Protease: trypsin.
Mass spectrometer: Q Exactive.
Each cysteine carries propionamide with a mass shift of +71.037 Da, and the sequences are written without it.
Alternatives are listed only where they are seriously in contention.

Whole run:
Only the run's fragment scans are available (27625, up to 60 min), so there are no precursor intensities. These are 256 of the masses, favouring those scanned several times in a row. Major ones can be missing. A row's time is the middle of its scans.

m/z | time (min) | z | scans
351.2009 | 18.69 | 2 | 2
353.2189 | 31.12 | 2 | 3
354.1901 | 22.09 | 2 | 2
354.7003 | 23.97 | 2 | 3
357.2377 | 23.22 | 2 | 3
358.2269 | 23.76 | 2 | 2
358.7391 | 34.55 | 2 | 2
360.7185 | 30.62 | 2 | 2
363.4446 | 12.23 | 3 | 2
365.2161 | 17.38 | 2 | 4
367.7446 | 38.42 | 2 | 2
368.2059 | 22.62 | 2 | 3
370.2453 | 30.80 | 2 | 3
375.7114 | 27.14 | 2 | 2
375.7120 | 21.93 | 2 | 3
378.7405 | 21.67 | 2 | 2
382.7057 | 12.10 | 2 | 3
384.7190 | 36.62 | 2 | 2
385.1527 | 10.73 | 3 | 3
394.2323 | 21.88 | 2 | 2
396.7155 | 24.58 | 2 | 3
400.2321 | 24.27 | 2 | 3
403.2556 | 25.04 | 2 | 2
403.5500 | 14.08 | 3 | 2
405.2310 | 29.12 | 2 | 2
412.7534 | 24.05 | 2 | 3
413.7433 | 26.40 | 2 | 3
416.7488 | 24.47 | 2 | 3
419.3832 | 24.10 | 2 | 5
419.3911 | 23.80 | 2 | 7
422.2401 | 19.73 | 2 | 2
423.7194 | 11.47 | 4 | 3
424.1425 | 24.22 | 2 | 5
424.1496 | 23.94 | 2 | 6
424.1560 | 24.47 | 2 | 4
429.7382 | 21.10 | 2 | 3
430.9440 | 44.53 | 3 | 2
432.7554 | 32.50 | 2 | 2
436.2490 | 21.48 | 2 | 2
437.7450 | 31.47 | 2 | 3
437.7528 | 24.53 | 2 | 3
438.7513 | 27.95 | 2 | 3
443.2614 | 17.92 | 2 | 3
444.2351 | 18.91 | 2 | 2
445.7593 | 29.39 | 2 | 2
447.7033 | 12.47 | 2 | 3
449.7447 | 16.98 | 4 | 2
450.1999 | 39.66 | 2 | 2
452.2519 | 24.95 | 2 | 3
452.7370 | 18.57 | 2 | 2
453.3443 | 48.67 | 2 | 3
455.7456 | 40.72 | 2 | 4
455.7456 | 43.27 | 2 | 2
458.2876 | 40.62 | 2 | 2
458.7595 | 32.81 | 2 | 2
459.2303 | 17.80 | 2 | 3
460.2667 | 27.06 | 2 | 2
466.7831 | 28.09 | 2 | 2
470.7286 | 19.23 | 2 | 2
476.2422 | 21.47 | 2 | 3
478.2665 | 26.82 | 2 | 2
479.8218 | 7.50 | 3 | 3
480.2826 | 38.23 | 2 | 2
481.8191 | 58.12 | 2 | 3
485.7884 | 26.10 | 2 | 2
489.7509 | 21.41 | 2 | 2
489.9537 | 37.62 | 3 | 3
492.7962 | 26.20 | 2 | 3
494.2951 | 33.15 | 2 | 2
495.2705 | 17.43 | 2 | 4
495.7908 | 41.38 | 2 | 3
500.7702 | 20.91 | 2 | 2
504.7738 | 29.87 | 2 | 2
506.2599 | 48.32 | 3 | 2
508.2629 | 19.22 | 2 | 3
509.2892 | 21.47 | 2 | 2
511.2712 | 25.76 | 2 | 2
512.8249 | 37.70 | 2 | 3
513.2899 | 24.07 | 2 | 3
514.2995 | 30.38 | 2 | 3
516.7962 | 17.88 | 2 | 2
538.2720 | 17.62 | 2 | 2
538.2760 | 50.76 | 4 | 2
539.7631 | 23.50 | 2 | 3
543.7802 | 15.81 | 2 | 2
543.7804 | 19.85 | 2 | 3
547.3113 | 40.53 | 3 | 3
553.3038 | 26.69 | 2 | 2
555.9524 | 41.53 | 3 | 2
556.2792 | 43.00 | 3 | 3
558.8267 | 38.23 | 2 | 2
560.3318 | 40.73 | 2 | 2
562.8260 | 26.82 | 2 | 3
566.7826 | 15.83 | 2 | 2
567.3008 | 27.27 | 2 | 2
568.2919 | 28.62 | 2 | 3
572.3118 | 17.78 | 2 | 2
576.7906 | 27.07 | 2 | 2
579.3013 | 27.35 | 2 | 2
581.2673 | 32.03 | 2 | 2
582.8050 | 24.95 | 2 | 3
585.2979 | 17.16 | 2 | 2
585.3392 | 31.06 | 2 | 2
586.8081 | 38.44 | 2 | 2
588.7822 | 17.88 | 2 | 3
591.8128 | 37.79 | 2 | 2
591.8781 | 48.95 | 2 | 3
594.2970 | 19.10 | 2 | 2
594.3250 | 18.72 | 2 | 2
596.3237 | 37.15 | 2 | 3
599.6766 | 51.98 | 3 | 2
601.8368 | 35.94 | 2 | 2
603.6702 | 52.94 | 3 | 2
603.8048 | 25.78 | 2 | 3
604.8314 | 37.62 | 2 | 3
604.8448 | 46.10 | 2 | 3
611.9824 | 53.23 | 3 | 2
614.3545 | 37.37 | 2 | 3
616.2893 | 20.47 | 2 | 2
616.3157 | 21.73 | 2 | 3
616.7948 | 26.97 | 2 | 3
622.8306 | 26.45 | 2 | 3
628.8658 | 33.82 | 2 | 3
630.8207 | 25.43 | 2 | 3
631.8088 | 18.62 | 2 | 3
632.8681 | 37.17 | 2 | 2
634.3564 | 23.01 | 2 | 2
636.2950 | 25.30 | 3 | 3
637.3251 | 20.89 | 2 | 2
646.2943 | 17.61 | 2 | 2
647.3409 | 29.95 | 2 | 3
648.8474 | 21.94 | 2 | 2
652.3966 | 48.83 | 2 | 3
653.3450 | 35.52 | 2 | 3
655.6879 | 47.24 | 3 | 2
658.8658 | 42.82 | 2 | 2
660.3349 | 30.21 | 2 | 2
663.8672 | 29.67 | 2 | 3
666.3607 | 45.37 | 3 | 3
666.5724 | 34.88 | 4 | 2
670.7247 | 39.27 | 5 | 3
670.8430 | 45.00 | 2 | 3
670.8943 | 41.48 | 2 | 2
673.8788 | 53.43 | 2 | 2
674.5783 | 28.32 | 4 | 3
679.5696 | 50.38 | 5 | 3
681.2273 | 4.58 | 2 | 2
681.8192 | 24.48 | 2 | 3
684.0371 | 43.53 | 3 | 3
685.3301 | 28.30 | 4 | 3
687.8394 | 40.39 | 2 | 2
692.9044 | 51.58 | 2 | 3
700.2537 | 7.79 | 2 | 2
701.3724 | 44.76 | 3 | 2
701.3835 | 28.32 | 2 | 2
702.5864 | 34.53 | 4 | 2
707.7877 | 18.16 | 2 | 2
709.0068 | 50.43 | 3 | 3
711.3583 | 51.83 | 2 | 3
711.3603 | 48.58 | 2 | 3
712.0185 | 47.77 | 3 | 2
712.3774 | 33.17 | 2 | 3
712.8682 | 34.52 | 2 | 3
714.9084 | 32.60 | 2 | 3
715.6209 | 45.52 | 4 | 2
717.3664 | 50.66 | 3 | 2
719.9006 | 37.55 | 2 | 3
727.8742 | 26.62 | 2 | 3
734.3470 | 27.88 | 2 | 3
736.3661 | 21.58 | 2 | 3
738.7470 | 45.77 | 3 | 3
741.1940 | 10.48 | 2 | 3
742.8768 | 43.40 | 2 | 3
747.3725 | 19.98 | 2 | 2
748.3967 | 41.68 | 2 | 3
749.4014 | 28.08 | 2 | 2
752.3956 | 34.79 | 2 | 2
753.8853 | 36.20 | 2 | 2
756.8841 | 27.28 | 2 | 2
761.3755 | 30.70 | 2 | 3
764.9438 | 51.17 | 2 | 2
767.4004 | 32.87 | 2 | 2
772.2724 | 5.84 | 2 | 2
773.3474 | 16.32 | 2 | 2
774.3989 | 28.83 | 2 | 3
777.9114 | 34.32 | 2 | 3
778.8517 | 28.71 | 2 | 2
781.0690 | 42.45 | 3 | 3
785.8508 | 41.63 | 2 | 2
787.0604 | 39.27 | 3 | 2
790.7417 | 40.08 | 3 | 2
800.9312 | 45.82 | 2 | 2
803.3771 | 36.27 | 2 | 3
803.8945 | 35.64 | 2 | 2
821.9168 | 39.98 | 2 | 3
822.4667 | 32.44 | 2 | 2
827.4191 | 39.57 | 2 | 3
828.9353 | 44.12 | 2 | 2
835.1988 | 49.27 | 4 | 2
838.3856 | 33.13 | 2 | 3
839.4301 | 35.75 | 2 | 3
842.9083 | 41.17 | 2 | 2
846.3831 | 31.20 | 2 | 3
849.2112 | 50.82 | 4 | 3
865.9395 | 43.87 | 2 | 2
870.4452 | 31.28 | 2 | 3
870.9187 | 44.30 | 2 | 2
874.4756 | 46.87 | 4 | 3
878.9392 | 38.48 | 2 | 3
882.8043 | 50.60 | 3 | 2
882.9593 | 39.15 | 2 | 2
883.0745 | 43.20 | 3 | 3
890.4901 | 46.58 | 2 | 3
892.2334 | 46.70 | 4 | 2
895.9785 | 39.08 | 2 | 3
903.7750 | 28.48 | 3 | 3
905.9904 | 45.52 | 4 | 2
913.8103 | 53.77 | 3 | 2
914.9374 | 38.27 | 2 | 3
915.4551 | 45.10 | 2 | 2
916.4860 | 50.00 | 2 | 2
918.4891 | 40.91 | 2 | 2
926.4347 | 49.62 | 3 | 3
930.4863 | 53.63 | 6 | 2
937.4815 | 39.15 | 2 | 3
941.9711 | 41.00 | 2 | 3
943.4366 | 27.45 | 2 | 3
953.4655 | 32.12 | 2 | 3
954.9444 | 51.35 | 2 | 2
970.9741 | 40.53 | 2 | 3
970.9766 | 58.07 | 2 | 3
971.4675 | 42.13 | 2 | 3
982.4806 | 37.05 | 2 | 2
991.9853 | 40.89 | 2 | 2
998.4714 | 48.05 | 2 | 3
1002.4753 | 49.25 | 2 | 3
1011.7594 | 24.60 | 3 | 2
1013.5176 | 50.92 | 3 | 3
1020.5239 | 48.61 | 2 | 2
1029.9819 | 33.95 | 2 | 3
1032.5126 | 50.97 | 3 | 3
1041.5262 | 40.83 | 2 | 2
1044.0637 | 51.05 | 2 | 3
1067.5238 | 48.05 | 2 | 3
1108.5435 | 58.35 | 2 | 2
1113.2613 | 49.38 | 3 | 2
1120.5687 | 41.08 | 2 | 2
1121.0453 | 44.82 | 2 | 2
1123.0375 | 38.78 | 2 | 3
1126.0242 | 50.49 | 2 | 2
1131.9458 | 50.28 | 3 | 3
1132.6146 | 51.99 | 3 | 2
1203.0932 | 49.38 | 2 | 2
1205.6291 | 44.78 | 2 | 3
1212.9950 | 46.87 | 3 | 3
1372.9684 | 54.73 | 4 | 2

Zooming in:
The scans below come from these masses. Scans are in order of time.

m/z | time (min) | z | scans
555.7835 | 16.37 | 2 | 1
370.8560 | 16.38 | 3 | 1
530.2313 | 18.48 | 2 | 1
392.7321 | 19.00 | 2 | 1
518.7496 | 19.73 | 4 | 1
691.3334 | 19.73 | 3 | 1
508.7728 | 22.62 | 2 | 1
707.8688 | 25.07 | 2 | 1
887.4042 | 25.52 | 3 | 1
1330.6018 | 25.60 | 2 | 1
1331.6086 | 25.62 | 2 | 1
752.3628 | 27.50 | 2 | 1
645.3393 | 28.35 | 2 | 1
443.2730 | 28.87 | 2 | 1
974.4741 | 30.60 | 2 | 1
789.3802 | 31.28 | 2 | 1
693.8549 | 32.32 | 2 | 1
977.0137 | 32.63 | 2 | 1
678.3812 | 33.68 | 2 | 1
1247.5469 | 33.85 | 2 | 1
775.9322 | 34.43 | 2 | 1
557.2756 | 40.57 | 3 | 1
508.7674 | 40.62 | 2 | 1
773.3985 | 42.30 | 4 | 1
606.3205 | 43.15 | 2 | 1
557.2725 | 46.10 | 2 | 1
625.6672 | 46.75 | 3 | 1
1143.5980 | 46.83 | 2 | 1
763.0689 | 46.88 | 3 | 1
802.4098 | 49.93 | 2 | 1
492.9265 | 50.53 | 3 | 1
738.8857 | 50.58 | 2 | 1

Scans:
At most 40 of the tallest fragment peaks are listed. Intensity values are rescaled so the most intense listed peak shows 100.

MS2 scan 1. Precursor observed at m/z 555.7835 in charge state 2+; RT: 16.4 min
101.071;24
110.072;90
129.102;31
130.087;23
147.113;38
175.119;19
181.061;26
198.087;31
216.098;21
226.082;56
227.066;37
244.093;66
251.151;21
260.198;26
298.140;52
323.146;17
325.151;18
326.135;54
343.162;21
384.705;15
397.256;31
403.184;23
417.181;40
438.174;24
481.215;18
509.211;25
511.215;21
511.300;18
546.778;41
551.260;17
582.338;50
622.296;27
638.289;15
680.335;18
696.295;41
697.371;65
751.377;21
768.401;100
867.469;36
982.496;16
Identified fragments: y7 at 768.401; H immonium at 110.072; b2 at 244.093; y6 at 697.371; b2-H2O at 226.082; b3-NH3 at 326.135; y5 at 582.338; b7-H2O at 696.295; precursor-H2O(2+) at 546.778; b8-H2O(2+) at 417.181; y1 at 147.113; b2-NH3 at 227.066; y8 at 867.469; y3 at 397.256; y1-H2O at 129.102; y2 at 260.198; a1 at 101.071; DANH internal at 438.174; y1-NH3 at 130.087; b3 at 343.162; a2 at 216.098; HL internal at 251.151; y7-NH3 at 751.377; b5-H2O at 511.215; b3-H2O at 325.151; y6-NH3 at 680.335; y4 at 511.300; ANH internal at 323.146; y9 at 982.496; y7(2+) at 384.705
Top hit: QDVADANHLK
Estimated confidence: secure

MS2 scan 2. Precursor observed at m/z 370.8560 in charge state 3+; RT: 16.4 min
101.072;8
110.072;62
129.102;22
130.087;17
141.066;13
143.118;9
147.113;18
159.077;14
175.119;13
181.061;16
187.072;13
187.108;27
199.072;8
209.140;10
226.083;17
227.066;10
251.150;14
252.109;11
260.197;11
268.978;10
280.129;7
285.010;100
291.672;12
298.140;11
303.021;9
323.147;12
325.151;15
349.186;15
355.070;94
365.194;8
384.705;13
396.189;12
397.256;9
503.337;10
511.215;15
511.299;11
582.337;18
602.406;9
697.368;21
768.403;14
Same neutral mass as scan 1, at another charge and at about the same time. Recurring here: scan 1's y1, y2, y3, y4, y5, y6, y7 and y7(2+).
Identified fragments: H immonium at 110.072; y1-H2O at 129.102; y6 at 697.368; y1 at 147.113; y5 at 582.337; y1-NH3 at 130.087; b2-H2O at 226.083; b3-H2O at 325.151; y6(2+) at 349.186; b5-H2O at 511.215; HL internal at 251.150; AD-CO internal at 159.077; y7 at 768.403; y7(2+) at 384.705; AD internal at 187.072; y5(2+) at 291.672; b4-H2O at 396.189; ANH internal at 323.147; y2 at 260.197; y4 at 511.299; NH internal at 252.109; b2-NH3 at 227.066; y3 at 397.256; a1 at 101.072; NHL internal at 365.194
Top hit: QDVADANHLK
Estimated confidence: secure

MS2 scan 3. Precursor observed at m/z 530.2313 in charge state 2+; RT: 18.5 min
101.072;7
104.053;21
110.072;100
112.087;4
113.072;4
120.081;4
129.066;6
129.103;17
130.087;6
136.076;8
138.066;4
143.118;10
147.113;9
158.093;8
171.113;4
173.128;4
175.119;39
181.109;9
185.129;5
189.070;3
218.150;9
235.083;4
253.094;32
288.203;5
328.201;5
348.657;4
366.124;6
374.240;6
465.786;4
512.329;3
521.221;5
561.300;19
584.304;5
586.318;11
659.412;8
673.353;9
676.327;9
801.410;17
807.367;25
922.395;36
Identified fragments: H immonium at 110.072; y1 at 175.119; y8 at 922.395; b2 at 253.094; y7 at 807.367; M immonium at 104.053; y5 at 561.300; y6 at 676.327; y1-NH3 at 158.093; b3-H2O at 366.124; LA internal at 185.129; precursor-H2O(2+) at 521.221; R-NH3 immonium at 112.087; b2-H2O at 235.083
Top hit: HDMDSLADR
Estimated confidence: secure
Another precursor seems to contribute: AGMGASPDGVAK, 2+, precursor 530.76. Ions: b2 at 129.066; y1 at 147.113; y2 at 218.150; y4 at 374.240; y6 at 586.318; y7 at 673.353; y9 at 801.410

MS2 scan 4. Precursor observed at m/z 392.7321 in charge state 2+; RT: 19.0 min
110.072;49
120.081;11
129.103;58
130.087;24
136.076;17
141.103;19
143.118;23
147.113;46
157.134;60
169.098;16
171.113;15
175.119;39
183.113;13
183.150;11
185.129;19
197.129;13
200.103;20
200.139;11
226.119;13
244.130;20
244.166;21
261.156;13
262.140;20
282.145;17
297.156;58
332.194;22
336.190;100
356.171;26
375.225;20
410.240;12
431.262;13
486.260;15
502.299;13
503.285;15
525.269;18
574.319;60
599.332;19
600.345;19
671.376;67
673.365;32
Identified fragments: y6(2+) at 336.190; y6 at 671.376; y5 at 574.319; y1-H2O at 129.103; PAQ internal at 297.156; y1 at 147.113; y1-NH3 at 130.087; y2 at 262.140; y2-H2O at 244.130; y3 at 375.225; PAQID internal at 525.269; y4 at 503.285; y4-NH3 at 486.260; b4 at 410.240; a2 at 183.150
Top hit: LPAQIDK
Estimated confidence: secure

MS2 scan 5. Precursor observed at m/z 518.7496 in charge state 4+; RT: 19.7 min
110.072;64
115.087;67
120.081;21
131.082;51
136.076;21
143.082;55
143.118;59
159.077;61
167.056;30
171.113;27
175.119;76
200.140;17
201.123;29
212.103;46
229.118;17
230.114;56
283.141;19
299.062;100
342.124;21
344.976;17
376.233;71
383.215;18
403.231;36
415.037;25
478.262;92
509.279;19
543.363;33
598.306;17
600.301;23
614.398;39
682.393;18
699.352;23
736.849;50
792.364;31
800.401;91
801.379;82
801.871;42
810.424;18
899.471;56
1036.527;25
Identified fragments: y7 at 800.401; y1 at 175.119; a2 at 115.087; H immonium at 110.072; AS internal at 159.077; AV-CO internal at 143.118; y8 at 899.471; b3 at 230.114; b2 at 143.082; AS-CO internal at 131.082; y13(2+) at 736.849; b3-H2O at 212.103; y14-H2O(2+) at 792.364; VT internal at 201.123; AV internal at 171.113; y9 at 1036.527; b7 at 600.301; y6 at 699.352; Y immonium at 136.076; b4-H2O at 283.141; y3 at 383.215; VE internal at 229.118; y5 at 598.306
Top hit: AASAAVESADYHVTTSQHAR
Estimated confidence: secure

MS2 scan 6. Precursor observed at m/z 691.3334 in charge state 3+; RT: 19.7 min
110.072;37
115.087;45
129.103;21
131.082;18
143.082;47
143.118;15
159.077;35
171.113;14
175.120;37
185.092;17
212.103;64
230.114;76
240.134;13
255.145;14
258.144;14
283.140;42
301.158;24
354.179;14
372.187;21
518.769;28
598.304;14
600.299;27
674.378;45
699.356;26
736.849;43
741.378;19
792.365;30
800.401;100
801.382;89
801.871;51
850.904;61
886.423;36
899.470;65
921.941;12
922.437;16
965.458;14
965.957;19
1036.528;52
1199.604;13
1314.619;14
The same neutral mass as scan 5, in a different charge state and at about the same time. Shared peaks include scan 5's b7, y1, y5, y6, y7, y8, y9 and y13(2+).
Identified fragments: y7 at 800.401; b3 at 230.114; y8 at 899.470; b3-H2O at 212.103; y15(2+) at 850.904; y9 at 1036.528; b2 at 143.082; a2 at 115.087; y13(2+) at 736.849; b4-H2O at 283.140; H immonium at 110.072; y1 at 175.120; y16(2+) at 886.423; AS internal at 159.077; y14-H2O(2+) at 792.365; y9(2+) at 518.769; b7 at 600.299; y6 at 699.356; b5 at 372.187; y18(2+) isotope at 965.957; AS-CO internal at 131.082; y17(2+) isotope at 922.437; AV-CO internal at 143.118; AV internal at 171.113; y18(2+) at 965.458; y5 at 598.304; y11 at 1314.619; b5-H2O at 354.179; y10 at 1199.604; y17(2+) at 921.941
Top hit: AASAAVESADYHVTTSQHAR
Estimated confidence: secure

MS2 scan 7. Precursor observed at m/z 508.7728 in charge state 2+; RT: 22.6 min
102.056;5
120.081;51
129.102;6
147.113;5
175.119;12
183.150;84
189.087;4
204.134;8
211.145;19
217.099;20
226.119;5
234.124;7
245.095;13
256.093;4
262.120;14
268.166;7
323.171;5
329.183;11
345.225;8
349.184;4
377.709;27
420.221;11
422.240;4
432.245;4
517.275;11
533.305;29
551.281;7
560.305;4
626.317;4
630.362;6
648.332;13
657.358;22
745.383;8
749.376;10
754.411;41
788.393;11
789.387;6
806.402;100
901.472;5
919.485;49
Identified fragments: y8 at 806.402; a2 at 183.150; y9 at 919.485; y5 at 533.305; b2 at 211.145; y6 at 648.332; y1 at 175.119; y4 at 420.221; y8-H2O at 788.393; y7 at 749.376; b3 at 268.166; y9-H2O at 901.472; y3 at 349.184
Top hit: PLGTDLASSR
Estimated confidence: secure

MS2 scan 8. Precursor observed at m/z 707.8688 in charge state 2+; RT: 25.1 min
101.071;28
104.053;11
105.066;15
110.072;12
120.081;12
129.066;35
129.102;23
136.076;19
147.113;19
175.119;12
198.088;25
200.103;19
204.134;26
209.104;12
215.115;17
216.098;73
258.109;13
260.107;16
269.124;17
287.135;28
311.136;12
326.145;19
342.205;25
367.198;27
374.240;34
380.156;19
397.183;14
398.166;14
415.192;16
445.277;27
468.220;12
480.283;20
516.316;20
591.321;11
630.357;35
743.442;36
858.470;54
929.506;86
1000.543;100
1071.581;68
Identified fragments: y11 at 1000.543; y10 at 929.506; b3 at 216.098; y12 at 1071.581; y9 at 858.470; y8 at 743.442; y7 at 630.357; b2 at 129.066; y4 at 374.240; ASQ internal at 287.135; a2 at 101.071; y5 at 445.277; b3-H2O at 198.088; y1-H2O at 129.102; y6 at 516.316; y1 at 147.113; QA internal at 200.103; b4-H2O at 326.145; ASQ-H2O internal at 269.124; b5 at 415.192; b5-H2O at 397.183; b5-NH3 at 398.166; AAD internal at 258.109; b6-H2O at 468.220; y13-H2O(2+) at 591.321
Top hit: GASQAAADINAAGGIK
Estimated confidence: secure

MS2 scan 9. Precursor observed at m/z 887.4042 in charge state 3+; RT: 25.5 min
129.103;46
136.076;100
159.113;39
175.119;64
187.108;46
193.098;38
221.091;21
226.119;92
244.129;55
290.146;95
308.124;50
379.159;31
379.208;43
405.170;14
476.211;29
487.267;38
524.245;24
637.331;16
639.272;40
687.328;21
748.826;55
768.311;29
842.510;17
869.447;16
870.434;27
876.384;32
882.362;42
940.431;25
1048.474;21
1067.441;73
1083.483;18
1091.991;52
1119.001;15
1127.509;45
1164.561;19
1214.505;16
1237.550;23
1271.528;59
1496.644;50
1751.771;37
Identified fragments: Y immonium at 136.076; y2 at 290.146; b3-H2O at 226.119; y9 at 1067.441; y1 at 175.119; y11 at 1271.528; b3 at 244.129; y13(2+) at 748.826; y20(2+) at 1091.991; y13 at 1496.644; SGY internal at 308.124; b2 at 187.108; y21(2+) at 1127.509; y7 at 882.362; y5 at 639.272; a2 at 159.113; GY-CO internal at 193.098; y16 at 1751.771; y16(2+) at 876.384; SGYA internal at 379.159; y4 at 476.211; y6 at 768.311; y17(2+) at 940.431; y23(2+) at 1237.550; GY internal at 221.091; y19(2+) at 1048.474; b12 at 1164.561; y20-NH3(2+) at 1083.483; y10 at 1214.505; y21-NH3(2+) at 1119.001; y3 at 405.170
Top hit: VSGYASTDKPGTPQGFGQNEYADDR
Estimated confidence: secure

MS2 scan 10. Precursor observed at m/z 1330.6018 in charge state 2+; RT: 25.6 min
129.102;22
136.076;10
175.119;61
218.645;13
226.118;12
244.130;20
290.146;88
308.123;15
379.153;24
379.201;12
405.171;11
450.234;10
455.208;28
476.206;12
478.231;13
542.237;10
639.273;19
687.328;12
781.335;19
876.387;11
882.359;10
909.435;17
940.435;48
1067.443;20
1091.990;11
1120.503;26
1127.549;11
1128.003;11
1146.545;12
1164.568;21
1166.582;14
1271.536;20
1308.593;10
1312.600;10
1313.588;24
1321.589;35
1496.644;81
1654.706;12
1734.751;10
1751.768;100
Same neutral mass as scan 9, at another charge and at about the same time. The peaks in common include scan 9's y7, y9, y11, y13, y16, y16(2+), y17(2+) and y20(2+).
Identified fragments: y16 at 1751.768; y2 at 290.146; y13 at 1496.644; y1 at 175.119; y17(2+) at 940.435; precursor-H2O(2+) at 1321.589; b12 at 1164.568; y11 at 1271.536; b3 at 244.130; y9 at 1067.443; y5 at 639.273; b8 at 781.335; b9 at 909.435; SGY internal at 308.123; b5 at 478.231; y4 at 476.206; b12-H2O at 1146.545; b3-H2O at 226.118; y15 at 1654.706; y16(2+) at 876.387; y3 at 405.171; y20(2+) at 1091.990; y16-NH3 at 1734.751; y7 at 882.359; Y immonium at 136.076; a5 at 450.234
Top hit: VSGYASTDKPGTPQGFGQNEYADDR
Estimated confidence: secure

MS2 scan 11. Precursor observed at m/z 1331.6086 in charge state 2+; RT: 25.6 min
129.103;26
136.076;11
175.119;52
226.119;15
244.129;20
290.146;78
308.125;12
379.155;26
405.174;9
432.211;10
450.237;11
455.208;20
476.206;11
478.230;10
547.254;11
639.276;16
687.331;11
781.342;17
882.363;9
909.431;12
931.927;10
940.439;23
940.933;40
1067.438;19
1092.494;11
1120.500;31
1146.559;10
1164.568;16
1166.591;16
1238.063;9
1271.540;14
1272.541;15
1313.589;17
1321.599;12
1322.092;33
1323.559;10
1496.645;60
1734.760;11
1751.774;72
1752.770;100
Identified fragments: y16 isotope at 1752.770; y2 at 290.146; y16 at 1751.774; y13 at 1496.645; y1 at 175.119; y17(2+) isotope at 940.933; precursor-NH3(2+) at 1322.092; y17(2+) at 940.439; b3 at 244.129; y9 at 1067.438; b8 at 781.342; y5 at 639.276; b12 at 1164.568; y24-NH3(2+) at 1272.541; b3-H2O at 226.119; y11 at 1271.540; b9 at 909.431; precursor-H2O(2+) at 1321.599; SGY internal at 308.125; y4 at 476.206; b6-H2O at 547.254; Y immonium at 136.076; a5 at 450.237; y16-NH3 at 1734.760; y17-NH3(2+) at 931.927; b5 at 478.230; b12-H2O at 1146.559; STDK internal at 432.211; y7 at 882.363; y3 at 405.174
Top hit: VSGYASTDKPGTPQGFGQNEYADDR via the M+2 peak
Estimated confidence: secure

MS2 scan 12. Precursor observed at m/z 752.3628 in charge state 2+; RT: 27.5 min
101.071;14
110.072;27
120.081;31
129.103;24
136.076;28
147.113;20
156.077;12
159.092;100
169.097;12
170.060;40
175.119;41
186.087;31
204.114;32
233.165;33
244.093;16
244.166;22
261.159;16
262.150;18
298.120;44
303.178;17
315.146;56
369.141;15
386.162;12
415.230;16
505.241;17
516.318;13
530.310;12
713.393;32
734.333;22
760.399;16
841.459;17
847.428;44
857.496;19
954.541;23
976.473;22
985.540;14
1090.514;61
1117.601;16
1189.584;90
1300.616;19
Identified fragments: W immonium at 159.092; y11 at 1189.584; y10 at 1090.514; b2 at 315.146; b2-NH3 at 298.120; y8 at 847.428; y1 at 175.119; y9 at 976.473; y12-NH3 at 1300.616; y3 at 303.178; y7 at 760.399; NE internal at 244.093; Q immonium at 101.071; y5 at 530.310
Top hit: WQVNESTENIGAR
Estimated confidence: secure

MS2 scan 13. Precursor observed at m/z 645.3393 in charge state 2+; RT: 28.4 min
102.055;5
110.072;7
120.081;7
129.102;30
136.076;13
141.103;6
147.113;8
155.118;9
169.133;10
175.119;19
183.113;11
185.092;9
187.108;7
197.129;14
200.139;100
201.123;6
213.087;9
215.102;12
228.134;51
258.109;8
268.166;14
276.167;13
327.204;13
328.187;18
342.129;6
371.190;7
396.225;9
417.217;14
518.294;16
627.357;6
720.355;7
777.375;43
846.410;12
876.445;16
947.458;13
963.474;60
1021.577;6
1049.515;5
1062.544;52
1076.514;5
Identified fragments: a2 at 200.139; y9 at 963.474; y10 at 1062.544; b2 at 228.134; y7 at 777.375; y1 at 175.119; y4 at 518.294; y8 at 876.445; y2 at 276.167; b3 at 327.204; b4-H2O at 396.225; VS internal at 187.108; y6 at 720.355; E immonium at 102.055
Top hit: NIVSVGSDIETR
Estimated confidence: secure

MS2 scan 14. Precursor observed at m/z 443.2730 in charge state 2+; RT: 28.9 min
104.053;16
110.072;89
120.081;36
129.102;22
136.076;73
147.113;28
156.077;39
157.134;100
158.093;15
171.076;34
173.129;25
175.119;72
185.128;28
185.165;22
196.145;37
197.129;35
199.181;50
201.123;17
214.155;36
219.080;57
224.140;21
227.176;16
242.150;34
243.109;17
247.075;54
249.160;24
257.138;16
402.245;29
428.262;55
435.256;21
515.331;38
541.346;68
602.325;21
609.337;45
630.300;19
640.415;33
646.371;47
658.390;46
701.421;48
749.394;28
Identified fragments: a2 at 157.134; y7 at 701.421; a3 at 214.155; b3 at 242.150; b2 at 185.128; y1 at 147.113; y1-H2O at 129.102; b3-H2O at 224.140
Top hit: ALGAIEAIK
Estimated confidence: outside chance

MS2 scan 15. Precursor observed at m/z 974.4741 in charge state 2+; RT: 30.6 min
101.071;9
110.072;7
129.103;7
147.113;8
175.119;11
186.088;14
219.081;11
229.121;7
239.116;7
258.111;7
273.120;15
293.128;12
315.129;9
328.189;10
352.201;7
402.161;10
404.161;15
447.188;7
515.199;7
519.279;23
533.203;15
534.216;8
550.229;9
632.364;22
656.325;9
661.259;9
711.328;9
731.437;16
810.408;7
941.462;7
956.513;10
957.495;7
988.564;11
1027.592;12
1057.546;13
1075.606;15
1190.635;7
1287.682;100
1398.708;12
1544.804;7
Identified fragments: y13 at 1287.682; y5 at 519.279; y6 at 632.364; y7 at 731.437; y11 at 1075.606; b5 at 533.203; b4 at 404.161; SGQ internal at 273.120; GQ internal at 186.088; y14-NH3 at 1398.708; y10 at 988.564; b2 at 219.081; SGQE internal at 402.161; b6 at 661.259; GQE internal at 315.129; Q immonium at 101.071; y1 at 147.113; y1-H2O at 129.103; QE internal at 258.111; b5-H2O at 515.199; y12 at 1190.635; y15 at 1544.804
Top hit: MSGQEQPDSGSIVLGDTVK
Estimated confidence: secure

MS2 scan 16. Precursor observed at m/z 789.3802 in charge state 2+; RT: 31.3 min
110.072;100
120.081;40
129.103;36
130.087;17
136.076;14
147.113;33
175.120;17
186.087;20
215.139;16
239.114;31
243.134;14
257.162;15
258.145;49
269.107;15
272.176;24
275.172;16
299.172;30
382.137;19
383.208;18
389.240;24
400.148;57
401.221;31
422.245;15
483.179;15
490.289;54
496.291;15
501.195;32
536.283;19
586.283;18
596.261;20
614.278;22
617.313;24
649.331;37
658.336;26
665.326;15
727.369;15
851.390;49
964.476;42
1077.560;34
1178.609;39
Identified fragments: H immonium at 110.072; b3 at 400.148; y7 at 851.390; y2-NH3 at 258.145; y8 at 964.476; F immonium at 120.081; y10 at 1178.609; y11-H2O(2+) at 649.331; y1-H2O at 129.103; y9 at 1077.560; y1 at 147.113; b4 at 501.195; HT internal at 239.114; y11(2+) at 658.336; b5 at 614.278; b3-H2O at 382.137; y4 at 536.283; a5 at 586.283; y1-NH3 at 130.087; TL internal at 215.139; y2 at 275.172; y3 at 422.245; y2-H2O at 257.162; y5 at 665.326; b6 at 727.369; MH internal at 269.107
Top hit: MMHTLLGEENFQK
Estimated confidence: secure

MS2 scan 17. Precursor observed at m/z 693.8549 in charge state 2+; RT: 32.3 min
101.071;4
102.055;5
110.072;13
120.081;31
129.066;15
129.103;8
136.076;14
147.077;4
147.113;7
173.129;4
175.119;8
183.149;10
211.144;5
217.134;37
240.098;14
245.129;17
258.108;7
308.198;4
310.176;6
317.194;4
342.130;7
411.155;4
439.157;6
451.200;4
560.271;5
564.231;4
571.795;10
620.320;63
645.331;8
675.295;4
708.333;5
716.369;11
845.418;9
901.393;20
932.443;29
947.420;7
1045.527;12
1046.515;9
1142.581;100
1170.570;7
Identified fragments: y11 at 1142.581; y12(2+) at 620.320; a2 at 217.134; F immonium at 120.081; y9 at 932.443; b2 at 245.129; QE-H2O internal at 240.098; y10 at 1045.527; y7 at 716.369; y11(2+) at 571.795; PL-CO internal at 183.149; y8 at 845.418; y1 at 175.119; y6 at 645.331; QE internal at 258.108; E immonium at 102.055; PL internal at 211.144; Q immonium at 101.071; y3 at 317.194; PPL internal at 308.198
Top hit: FPPLSEAAQEAAR
Estimated confidence: secure

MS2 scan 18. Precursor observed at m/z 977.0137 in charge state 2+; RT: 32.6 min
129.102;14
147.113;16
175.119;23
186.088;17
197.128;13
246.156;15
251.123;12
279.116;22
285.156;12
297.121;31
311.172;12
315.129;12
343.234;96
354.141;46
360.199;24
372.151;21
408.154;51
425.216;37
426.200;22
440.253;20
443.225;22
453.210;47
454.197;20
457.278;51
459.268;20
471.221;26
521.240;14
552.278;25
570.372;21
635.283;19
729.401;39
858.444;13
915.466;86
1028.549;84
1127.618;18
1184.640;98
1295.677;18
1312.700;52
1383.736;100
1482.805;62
Identified fragments: y14 at 1383.736; y12 at 1184.640; y9 at 915.466; y10 at 1028.549; y15 at 1482.805; y13 at 1312.700; b5-H2O at 453.210; b4-H2O at 354.141; y7 at 729.401; b3-H2O at 297.121; b5 at 471.221; b6-H2O at 552.278; y3 at 360.199; y1 at 175.119; a5 at 443.225; b4 at 372.151; y4 at 459.268; b5-NH3 at 454.197; y13-NH3 at 1295.677; y11 at 1127.618; GQ internal at 186.088; y2 at 246.156; y8 at 858.444; b3 at 315.129; QGV internal at 285.156
Top hit: EGQGVVAQGVLGEGNVVNAR
Estimated confidence: secure

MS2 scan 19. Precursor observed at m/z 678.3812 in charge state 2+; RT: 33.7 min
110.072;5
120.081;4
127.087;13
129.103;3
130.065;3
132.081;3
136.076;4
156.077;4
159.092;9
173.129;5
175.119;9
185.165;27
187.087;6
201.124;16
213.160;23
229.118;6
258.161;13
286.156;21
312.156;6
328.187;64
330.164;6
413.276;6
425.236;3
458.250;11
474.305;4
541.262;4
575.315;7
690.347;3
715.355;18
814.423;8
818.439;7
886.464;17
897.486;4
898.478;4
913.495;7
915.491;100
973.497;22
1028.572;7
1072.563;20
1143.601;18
Identified fragments: y8 at 915.491; b3 at 328.187; a2 at 185.165; b2 at 213.160; y10 at 1143.601; IS internal at 201.124; y8(2+) at 458.250; y1 at 175.119; y9 at 1028.572; y7 at 818.439; LD internal at 229.118; IS-CO internal at 173.129; PSQEV internal at 541.262; y4 at 474.305; y8-H2O at 897.486
Top hit: VLDIPSQEVISR
Estimated confidence: secure

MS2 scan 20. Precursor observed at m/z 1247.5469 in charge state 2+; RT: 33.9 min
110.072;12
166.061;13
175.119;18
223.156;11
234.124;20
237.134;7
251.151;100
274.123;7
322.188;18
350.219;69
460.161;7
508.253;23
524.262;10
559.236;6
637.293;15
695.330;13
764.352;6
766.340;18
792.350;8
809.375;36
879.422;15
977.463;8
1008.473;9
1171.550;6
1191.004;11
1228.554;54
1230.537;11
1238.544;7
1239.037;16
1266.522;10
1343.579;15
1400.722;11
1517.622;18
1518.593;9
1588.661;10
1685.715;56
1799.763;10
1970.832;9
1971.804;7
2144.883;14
Identified fragments: b2 at 251.151; b3 at 350.219; y14 at 1685.715; y10 at 1228.554; b7 at 809.375; y4 at 508.253; y1 at 175.119; y2 at 322.188; y12 at 1517.622; y6 at 766.340; precursor-NH3(2+) at 1239.037; y5 at 637.293; y7 at 879.422; y11 at 1343.579; y18 at 2144.883; b6 at 695.330; H immonium at 110.072; a2 at 223.156; y20(2+) at 1191.004; b4 at 524.262; y13 at 1588.661; y15 at 1799.763; y17 at 1970.832; y8 at 1008.473; b7-NH3 at 792.350; b9 at 977.463; CGNN internal at 460.161; HV internal at 237.134; precursor-H2O(2+) at 1238.544; VC internal at 274.123
Top hit: LHVCGNNPACDGYEIEEGEFR
Estimated confidence: secure

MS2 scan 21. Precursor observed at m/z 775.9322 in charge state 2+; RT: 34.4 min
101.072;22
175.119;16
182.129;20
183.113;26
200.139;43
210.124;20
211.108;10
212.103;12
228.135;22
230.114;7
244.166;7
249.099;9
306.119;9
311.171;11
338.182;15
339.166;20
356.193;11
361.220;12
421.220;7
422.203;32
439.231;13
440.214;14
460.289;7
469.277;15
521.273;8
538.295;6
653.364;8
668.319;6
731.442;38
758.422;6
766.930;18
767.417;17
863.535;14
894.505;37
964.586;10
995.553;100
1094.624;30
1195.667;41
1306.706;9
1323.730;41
Identified fragments: y9 at 995.553; a2 at 200.139; y11 at 1195.667; y12 at 1323.730; y7 at 731.442; y8 at 894.505; y10 at 1094.624; a1 at 101.072; b2 at 228.135; b3-NH3 at 339.166; b2-H2O at 210.124; precursor-H2O(2+) at 766.930; precursor-NH3(2+) at 767.417; y1 at 175.119; b3-H2O at 338.182; b4-NH3 at 440.214; b4-H2O at 439.231; QT-H2O internal at 212.103; y3 at 361.220; b3 at 356.193; b2-NH3 at 211.108; y12-NH3 at 1306.706; y12-H2O(2+) at 653.364; QT internal at 230.114; y4 at 460.289; b5-H2O at 538.295
Top hit: QVQTVTYGTLVSVR
Estimated confidence: secure

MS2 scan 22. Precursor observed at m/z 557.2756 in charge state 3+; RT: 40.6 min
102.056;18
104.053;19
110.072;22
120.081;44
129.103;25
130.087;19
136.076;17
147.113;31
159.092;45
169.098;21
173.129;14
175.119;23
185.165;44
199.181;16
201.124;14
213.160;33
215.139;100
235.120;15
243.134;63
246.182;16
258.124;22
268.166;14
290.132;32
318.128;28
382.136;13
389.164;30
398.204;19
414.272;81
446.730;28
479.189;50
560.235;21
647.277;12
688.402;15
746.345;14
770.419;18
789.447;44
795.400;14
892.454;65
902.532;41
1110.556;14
Identified fragments: a2 at 215.139; y4 at 414.272; y8 at 892.454; b2 at 243.134; PHED internal at 479.189; W immonium at 159.092; F immonium at 120.081; MW-CO internal at 290.132; y1 at 147.113; MWA internal at 389.164; y8(2+) at 446.730; MW internal at 318.128; y1-H2O at 129.103; H immonium at 110.072; WA internal at 258.124; PA internal at 169.098; y7(2+) at 398.204; M immonium at 104.053; y1-NH3 at 130.087; E immonium at 102.056; y2 at 246.182; PH internal at 235.120; y7 at 795.400; y10 at 1110.556; PAV internal at 268.166; HED internal at 382.136; PHEDPA internal at 647.277
Top hit: LEMWAFPHEDPAVK
Estimated confidence: secure

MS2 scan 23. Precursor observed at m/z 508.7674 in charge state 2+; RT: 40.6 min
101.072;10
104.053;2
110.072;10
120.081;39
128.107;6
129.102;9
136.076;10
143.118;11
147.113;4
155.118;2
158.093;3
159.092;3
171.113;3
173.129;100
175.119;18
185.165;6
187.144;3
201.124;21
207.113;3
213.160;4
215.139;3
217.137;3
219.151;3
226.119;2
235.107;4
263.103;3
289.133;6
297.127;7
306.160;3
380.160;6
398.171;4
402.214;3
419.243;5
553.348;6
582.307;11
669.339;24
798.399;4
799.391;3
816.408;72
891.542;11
Identified fragments: a2 at 173.129; y6 at 816.408; F immonium at 120.081; y5 at 669.339; b2 at 201.124; y1 at 175.119; y4 at 582.307; Y immonium at 136.076; FSY-H2O internal at 380.160; y2-NH3 at 289.133; y3 at 419.243; FSY internal at 398.171; y6-H2O at 798.399; FS internal at 235.107; y2 at 306.160; FS-CO internal at 207.113; y1-NH3 at 158.093; y3-NH3 at 402.214; M immonium at 104.053
Top hit: TVFSYIMR
Estimated confidence: secure

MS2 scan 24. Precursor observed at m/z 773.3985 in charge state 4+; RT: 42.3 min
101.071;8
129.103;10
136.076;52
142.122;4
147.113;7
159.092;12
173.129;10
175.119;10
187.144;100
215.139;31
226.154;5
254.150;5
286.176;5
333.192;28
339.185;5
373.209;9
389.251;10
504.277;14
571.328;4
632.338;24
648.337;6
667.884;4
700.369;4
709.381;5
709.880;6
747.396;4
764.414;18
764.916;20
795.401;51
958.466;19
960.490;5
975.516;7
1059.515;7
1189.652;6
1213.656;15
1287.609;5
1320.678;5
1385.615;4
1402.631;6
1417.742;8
Identified fragments: a2 at 187.144; Y immonium at 136.076; y6 at 795.401; b2 at 215.139; y5 at 632.338; y7 at 958.466; y4 at 504.277; y3 at 389.251; y1 at 175.119; b4 at 373.209; Q immonium at 101.071; y8 at 1059.515; y12 at 1402.631; y11 at 1287.609; b3 at 286.176
Top hit: TIASLTPHLDKGDILIDGGNTYYQDTIR
Estimated confidence: probable

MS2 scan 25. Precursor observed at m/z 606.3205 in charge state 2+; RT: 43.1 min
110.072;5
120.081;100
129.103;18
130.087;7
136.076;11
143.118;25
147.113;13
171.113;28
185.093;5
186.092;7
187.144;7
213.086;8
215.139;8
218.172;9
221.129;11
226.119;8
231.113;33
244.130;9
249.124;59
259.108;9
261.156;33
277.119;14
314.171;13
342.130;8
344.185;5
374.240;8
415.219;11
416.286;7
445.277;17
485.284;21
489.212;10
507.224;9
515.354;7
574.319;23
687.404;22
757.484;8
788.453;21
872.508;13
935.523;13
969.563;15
Identified fragments: F immonium at 120.081; a2 at 249.124; y2 at 261.156; y5 at 574.319; y6 at 687.404; y7 at 788.453; y1-H2O at 129.103; y4 at 445.277; b2 at 277.119; y1 at 147.113; y8 at 935.523; LEA internal at 314.171; TLEA internal at 415.219; b4-H2O at 507.224; b2-H2O at 259.108; y2-NH3 at 244.130; TL internal at 215.139; y3 at 374.240; y1-NH3 at 130.087; TL-CO internal at 187.144
Top hit: EFFTLEAINK
Estimated confidence: secure
Another precursor seems to contribute: GLAPDEIVGLVK, 2+, precursor 605.86. Ions: b2 at 171.113; y4 at 416.286; y5 at 515.354; y7 at 757.484; y8 at 872.508; y9 at 969.563

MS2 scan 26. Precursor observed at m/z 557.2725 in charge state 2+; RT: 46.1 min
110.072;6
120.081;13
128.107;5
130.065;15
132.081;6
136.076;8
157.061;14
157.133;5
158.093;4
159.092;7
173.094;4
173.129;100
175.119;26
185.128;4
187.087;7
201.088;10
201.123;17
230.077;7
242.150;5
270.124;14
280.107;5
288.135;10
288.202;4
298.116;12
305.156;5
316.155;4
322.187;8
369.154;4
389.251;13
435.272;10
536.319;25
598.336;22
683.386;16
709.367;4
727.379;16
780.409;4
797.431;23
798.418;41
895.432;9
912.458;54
Identified fragments: y6 at 798.418; y1 at 175.119; y4 at 598.336; y5 at 727.379; F immonium at 120.081; b2-H2O at 298.116; a2 at 288.135; y3 at 435.272; y2 at 322.187; Y immonium at 136.076; W immonium at 159.092; y6-H2O at 780.409; b3-H2O at 369.154; y1-NH3 at 158.093; y5-H2O at 709.367
Top hit: EWAEYLFR
Estimated confidence: secure
Another precursor seems to contribute: SLDNFFTIR, 2+, precursor 556.79. Ions: b2 at 201.123; y2 at 288.202; y3 at 389.251; y4 at 536.319; y5 at 683.386; y6 at 797.431; y7 at 912.458

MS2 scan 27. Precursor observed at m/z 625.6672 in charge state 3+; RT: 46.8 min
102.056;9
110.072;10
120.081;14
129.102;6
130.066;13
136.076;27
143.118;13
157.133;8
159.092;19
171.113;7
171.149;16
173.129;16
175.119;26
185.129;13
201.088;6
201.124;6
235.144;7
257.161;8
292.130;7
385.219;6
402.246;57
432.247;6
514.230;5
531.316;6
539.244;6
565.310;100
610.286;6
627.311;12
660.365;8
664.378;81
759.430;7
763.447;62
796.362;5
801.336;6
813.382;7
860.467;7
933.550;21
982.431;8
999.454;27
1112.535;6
Identified fragments: y5 at 565.310; y6 at 664.378; y7 at 763.447; y4 at 402.246; b9 at 999.454; Y immonium at 136.076; y1 at 175.119; y9 at 933.550; W immonium at 159.092; b2 at 185.129; GL-CO internal at 143.118; b6 at 627.311; E immonium at 102.056; a2 at 157.133; y2-NH3 at 257.161; b9-NH3 at 982.431; b7 at 813.382; YGA internal at 292.130; GL internal at 171.113; b10 at 1112.535; b6-NH3 at 610.286; y4-NH3 at 385.219; b7-NH3 at 796.362
Top hit: LAAQNEWEGLVVYGAVR
Estimated confidence: uncertain
Could also be: LAAQNEWEGIVVYGAVR (uncertain)

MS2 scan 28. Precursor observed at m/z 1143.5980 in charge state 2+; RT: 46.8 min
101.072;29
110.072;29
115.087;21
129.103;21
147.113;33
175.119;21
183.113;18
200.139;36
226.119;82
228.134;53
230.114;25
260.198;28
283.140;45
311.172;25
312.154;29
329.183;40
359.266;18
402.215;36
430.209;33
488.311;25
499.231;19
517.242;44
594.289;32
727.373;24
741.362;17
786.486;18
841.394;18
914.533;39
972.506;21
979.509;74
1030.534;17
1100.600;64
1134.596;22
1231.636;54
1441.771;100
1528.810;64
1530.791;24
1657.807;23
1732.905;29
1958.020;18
Identified fragments: y14 at 1441.771; PQ internal at 226.119; y19(2+) at 979.509; y11 at 1100.600; y15 at 1528.810; y12 at 1231.636; b2 at 228.134; PQG internal at 283.140; PQGFS internal at 517.242; b3 at 329.183; y9 at 914.533; a2 at 200.139; y1 at 147.113; PQGF internal at 430.209; b6-NH3 at 594.289; y17 at 1732.905; b3-NH3 at 312.154; a1 at 101.072; y2 at 260.198; b3-H2O at 311.172; y4 at 488.311; precursor-H2O(2+) at 1134.596; y1-H2O at 129.103; y19 at 1958.020; y3 at 359.266; y7 at 786.486; b7-NH3 at 741.362
Top hit: QVTPQGFSPIMGEGAANLEVIK
Estimated confidence: uncertain
Could also be: QVTPQGFSPLMGEGAANLEVIK (uncertain)

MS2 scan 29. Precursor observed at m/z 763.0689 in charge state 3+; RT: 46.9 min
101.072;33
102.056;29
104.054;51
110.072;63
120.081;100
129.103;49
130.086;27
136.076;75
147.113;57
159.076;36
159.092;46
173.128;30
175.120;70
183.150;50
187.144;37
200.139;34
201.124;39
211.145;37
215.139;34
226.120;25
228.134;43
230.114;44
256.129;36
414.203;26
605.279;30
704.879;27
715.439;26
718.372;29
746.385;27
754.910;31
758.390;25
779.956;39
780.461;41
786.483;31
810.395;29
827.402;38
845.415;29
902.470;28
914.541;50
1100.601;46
Identified fragments: F immonium at 120.081; y1 at 147.113; M immonium at 104.054; y9 at 914.541; y1-H2O at 129.103; y11 at 1100.601; b2 at 228.134; b8-H2O at 827.402; a2 at 200.139; a1 at 101.072; y7 at 786.483; E immonium at 102.056; b8 at 845.415; y1-NH3 at 130.086; y6 at 715.439; b7 at 758.390
Top hit: QVTPQGFSPIMGEGAANLEVIK via the M+1 peak
Estimated confidence: uncertain
Could also be: QVTPQGFSPLMGEGAANLEVIK via the M+1 peak (uncertain)

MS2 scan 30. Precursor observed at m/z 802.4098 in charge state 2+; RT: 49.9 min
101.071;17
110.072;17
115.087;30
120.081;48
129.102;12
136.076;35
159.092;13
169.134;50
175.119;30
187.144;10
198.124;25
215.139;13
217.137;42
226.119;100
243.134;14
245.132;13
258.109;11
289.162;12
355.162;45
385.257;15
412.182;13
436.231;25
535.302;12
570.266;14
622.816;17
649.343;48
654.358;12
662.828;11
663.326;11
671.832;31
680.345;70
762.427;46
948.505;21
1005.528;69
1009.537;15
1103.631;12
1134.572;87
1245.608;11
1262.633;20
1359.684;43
Identified fragments: PQ internal at 226.119; y9 at 1134.572; y11(2+) at 680.345; y8 at 1005.528; y5 at 649.343; F immonium at 120.081; y6 at 762.427; PQE internal at 355.162; y11 at 1359.684; a2 at 217.137; y11-NH3(2+) at 671.832; y1 at 175.119; PQ-CO internal at 198.124; y3 at 436.231; y7 at 948.505; y10 at 1262.633; y10-H2O(2+) at 622.816; Q immonium at 101.071; W immonium at 159.092; b2 at 245.132; PQEG internal at 412.182; y2 at 289.162; y4 at 535.302; y10-NH3 at 1245.608; QE internal at 258.109
Top hit: LMPQEGWINVFNR
Estimated confidence: secure

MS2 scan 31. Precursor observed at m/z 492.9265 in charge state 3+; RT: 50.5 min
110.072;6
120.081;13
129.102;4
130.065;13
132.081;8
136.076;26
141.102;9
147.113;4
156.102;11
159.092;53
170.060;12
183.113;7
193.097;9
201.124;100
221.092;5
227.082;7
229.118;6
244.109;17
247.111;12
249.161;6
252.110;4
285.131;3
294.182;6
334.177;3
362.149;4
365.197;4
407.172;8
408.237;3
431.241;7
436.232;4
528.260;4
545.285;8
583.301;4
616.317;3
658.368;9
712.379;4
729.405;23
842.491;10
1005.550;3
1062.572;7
Identified fragments: a2 at 201.124; W immonium at 159.092; Y immonium at 136.076; y6 at 729.405; WG internal at 244.109; F immonium at 120.081; y7 at 842.491; y5 at 658.368; GY-CO internal at 193.097; y4 at 545.285; WGY internal at 407.172; y3 at 431.241; y9 at 1062.572; H immonium at 110.072; y2 at 294.182; b2 at 229.118; GY internal at 221.092; y1 at 147.113; NH internal at 252.110; y1-H2O at 129.102; y6-NH3 at 712.379; y4-NH3 at 528.260; ALNH internal at 436.232; y8 at 1005.550; GYI internal at 334.177; y10-NH3(2+) at 616.317
Top hit: DIWGYIALNHFK
Estimated confidence: secure

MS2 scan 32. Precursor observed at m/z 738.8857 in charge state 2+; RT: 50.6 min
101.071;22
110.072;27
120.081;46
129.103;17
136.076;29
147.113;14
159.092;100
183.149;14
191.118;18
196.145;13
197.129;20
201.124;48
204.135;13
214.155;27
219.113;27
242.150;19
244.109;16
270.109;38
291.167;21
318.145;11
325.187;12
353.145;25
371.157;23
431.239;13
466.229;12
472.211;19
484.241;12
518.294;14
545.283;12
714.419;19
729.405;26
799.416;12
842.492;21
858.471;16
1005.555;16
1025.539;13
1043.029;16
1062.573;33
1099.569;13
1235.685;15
Same neutral mass as scan 31, in a different charge state and at about the same time. The peaks in common include scan 31's y1, y3, y4, y6, y7, y8 and y9.
Identified fragments: W immonium at 159.092; a2 at 201.124; F immonium at 120.081; y9 at 1062.573; Y immonium at 136.076; H immonium at 110.072; y6 at 729.405; y7 at 842.492; y1-H2O at 129.103; WG internal at 244.109; y8 at 1005.555; y1 at 147.113; y3 at 431.239; y4 at 545.283
Top hit: DIWGYIALNHFK
Estimated confidence: secure

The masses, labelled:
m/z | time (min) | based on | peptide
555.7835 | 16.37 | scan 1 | QDVADANHLK
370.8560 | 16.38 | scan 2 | QDVADANHLK
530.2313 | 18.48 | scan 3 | HDMDSLADR
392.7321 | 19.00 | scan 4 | LPAQIDK
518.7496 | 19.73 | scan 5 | AASAAVESADYHVTTSQHAR
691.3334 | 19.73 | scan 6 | AASAAVESADYHVTTSQHAR
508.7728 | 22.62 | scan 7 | PLGTDLASSR
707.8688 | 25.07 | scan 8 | GASQAAADINAAGGIK
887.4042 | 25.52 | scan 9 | VSGYASTDKPGTPQGFGQNEYADDR
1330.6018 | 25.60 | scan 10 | VSGYASTDKPGTPQGFGQNEYADDR
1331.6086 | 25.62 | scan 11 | VSGYASTDKPGTPQGFGQNEYADDR via the M+2 peak
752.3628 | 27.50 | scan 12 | WQVNESTENIGAR
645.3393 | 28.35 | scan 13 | NIVSVGSDIETR
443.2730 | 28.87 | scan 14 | ALGAIEAIK (only a guess)
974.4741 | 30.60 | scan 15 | MSGQEQPDSGSIVLGDTVK
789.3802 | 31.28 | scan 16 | MMHTLLGEENFQK
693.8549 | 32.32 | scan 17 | FPPLSEAAQEAAR
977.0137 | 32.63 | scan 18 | EGQGVVAQGVLGEGNVVNAR
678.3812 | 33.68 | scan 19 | VLDIPSQEVISR
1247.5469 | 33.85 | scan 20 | LHVCGNNPACDGYEIEEGEFR
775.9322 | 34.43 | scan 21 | QVQTVTYGTLVSVR
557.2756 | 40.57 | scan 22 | LEMWAFPHEDPAVK
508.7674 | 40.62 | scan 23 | TVFSYIMR
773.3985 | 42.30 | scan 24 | TIASLTPHLDKGDILIDGGNTYYQDTIR
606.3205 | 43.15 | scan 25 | EFFTLEAINK
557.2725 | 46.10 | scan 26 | EWAEYLFR
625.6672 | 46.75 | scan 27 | LAAQNEWEGLVVYGAVR (I or L uncertain)
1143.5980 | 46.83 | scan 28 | QVTPQGFSPIMGEGAANLEVIK (I or L uncertain)
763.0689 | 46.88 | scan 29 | QVTPQGFSPIMGEGAANLEVIK via the M+1 peak (I or L uncertain)
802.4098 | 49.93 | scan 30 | LMPQEGWINVFNR
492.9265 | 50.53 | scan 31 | DIWGYIALNHFK
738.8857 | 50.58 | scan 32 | DIWGYIALNHFK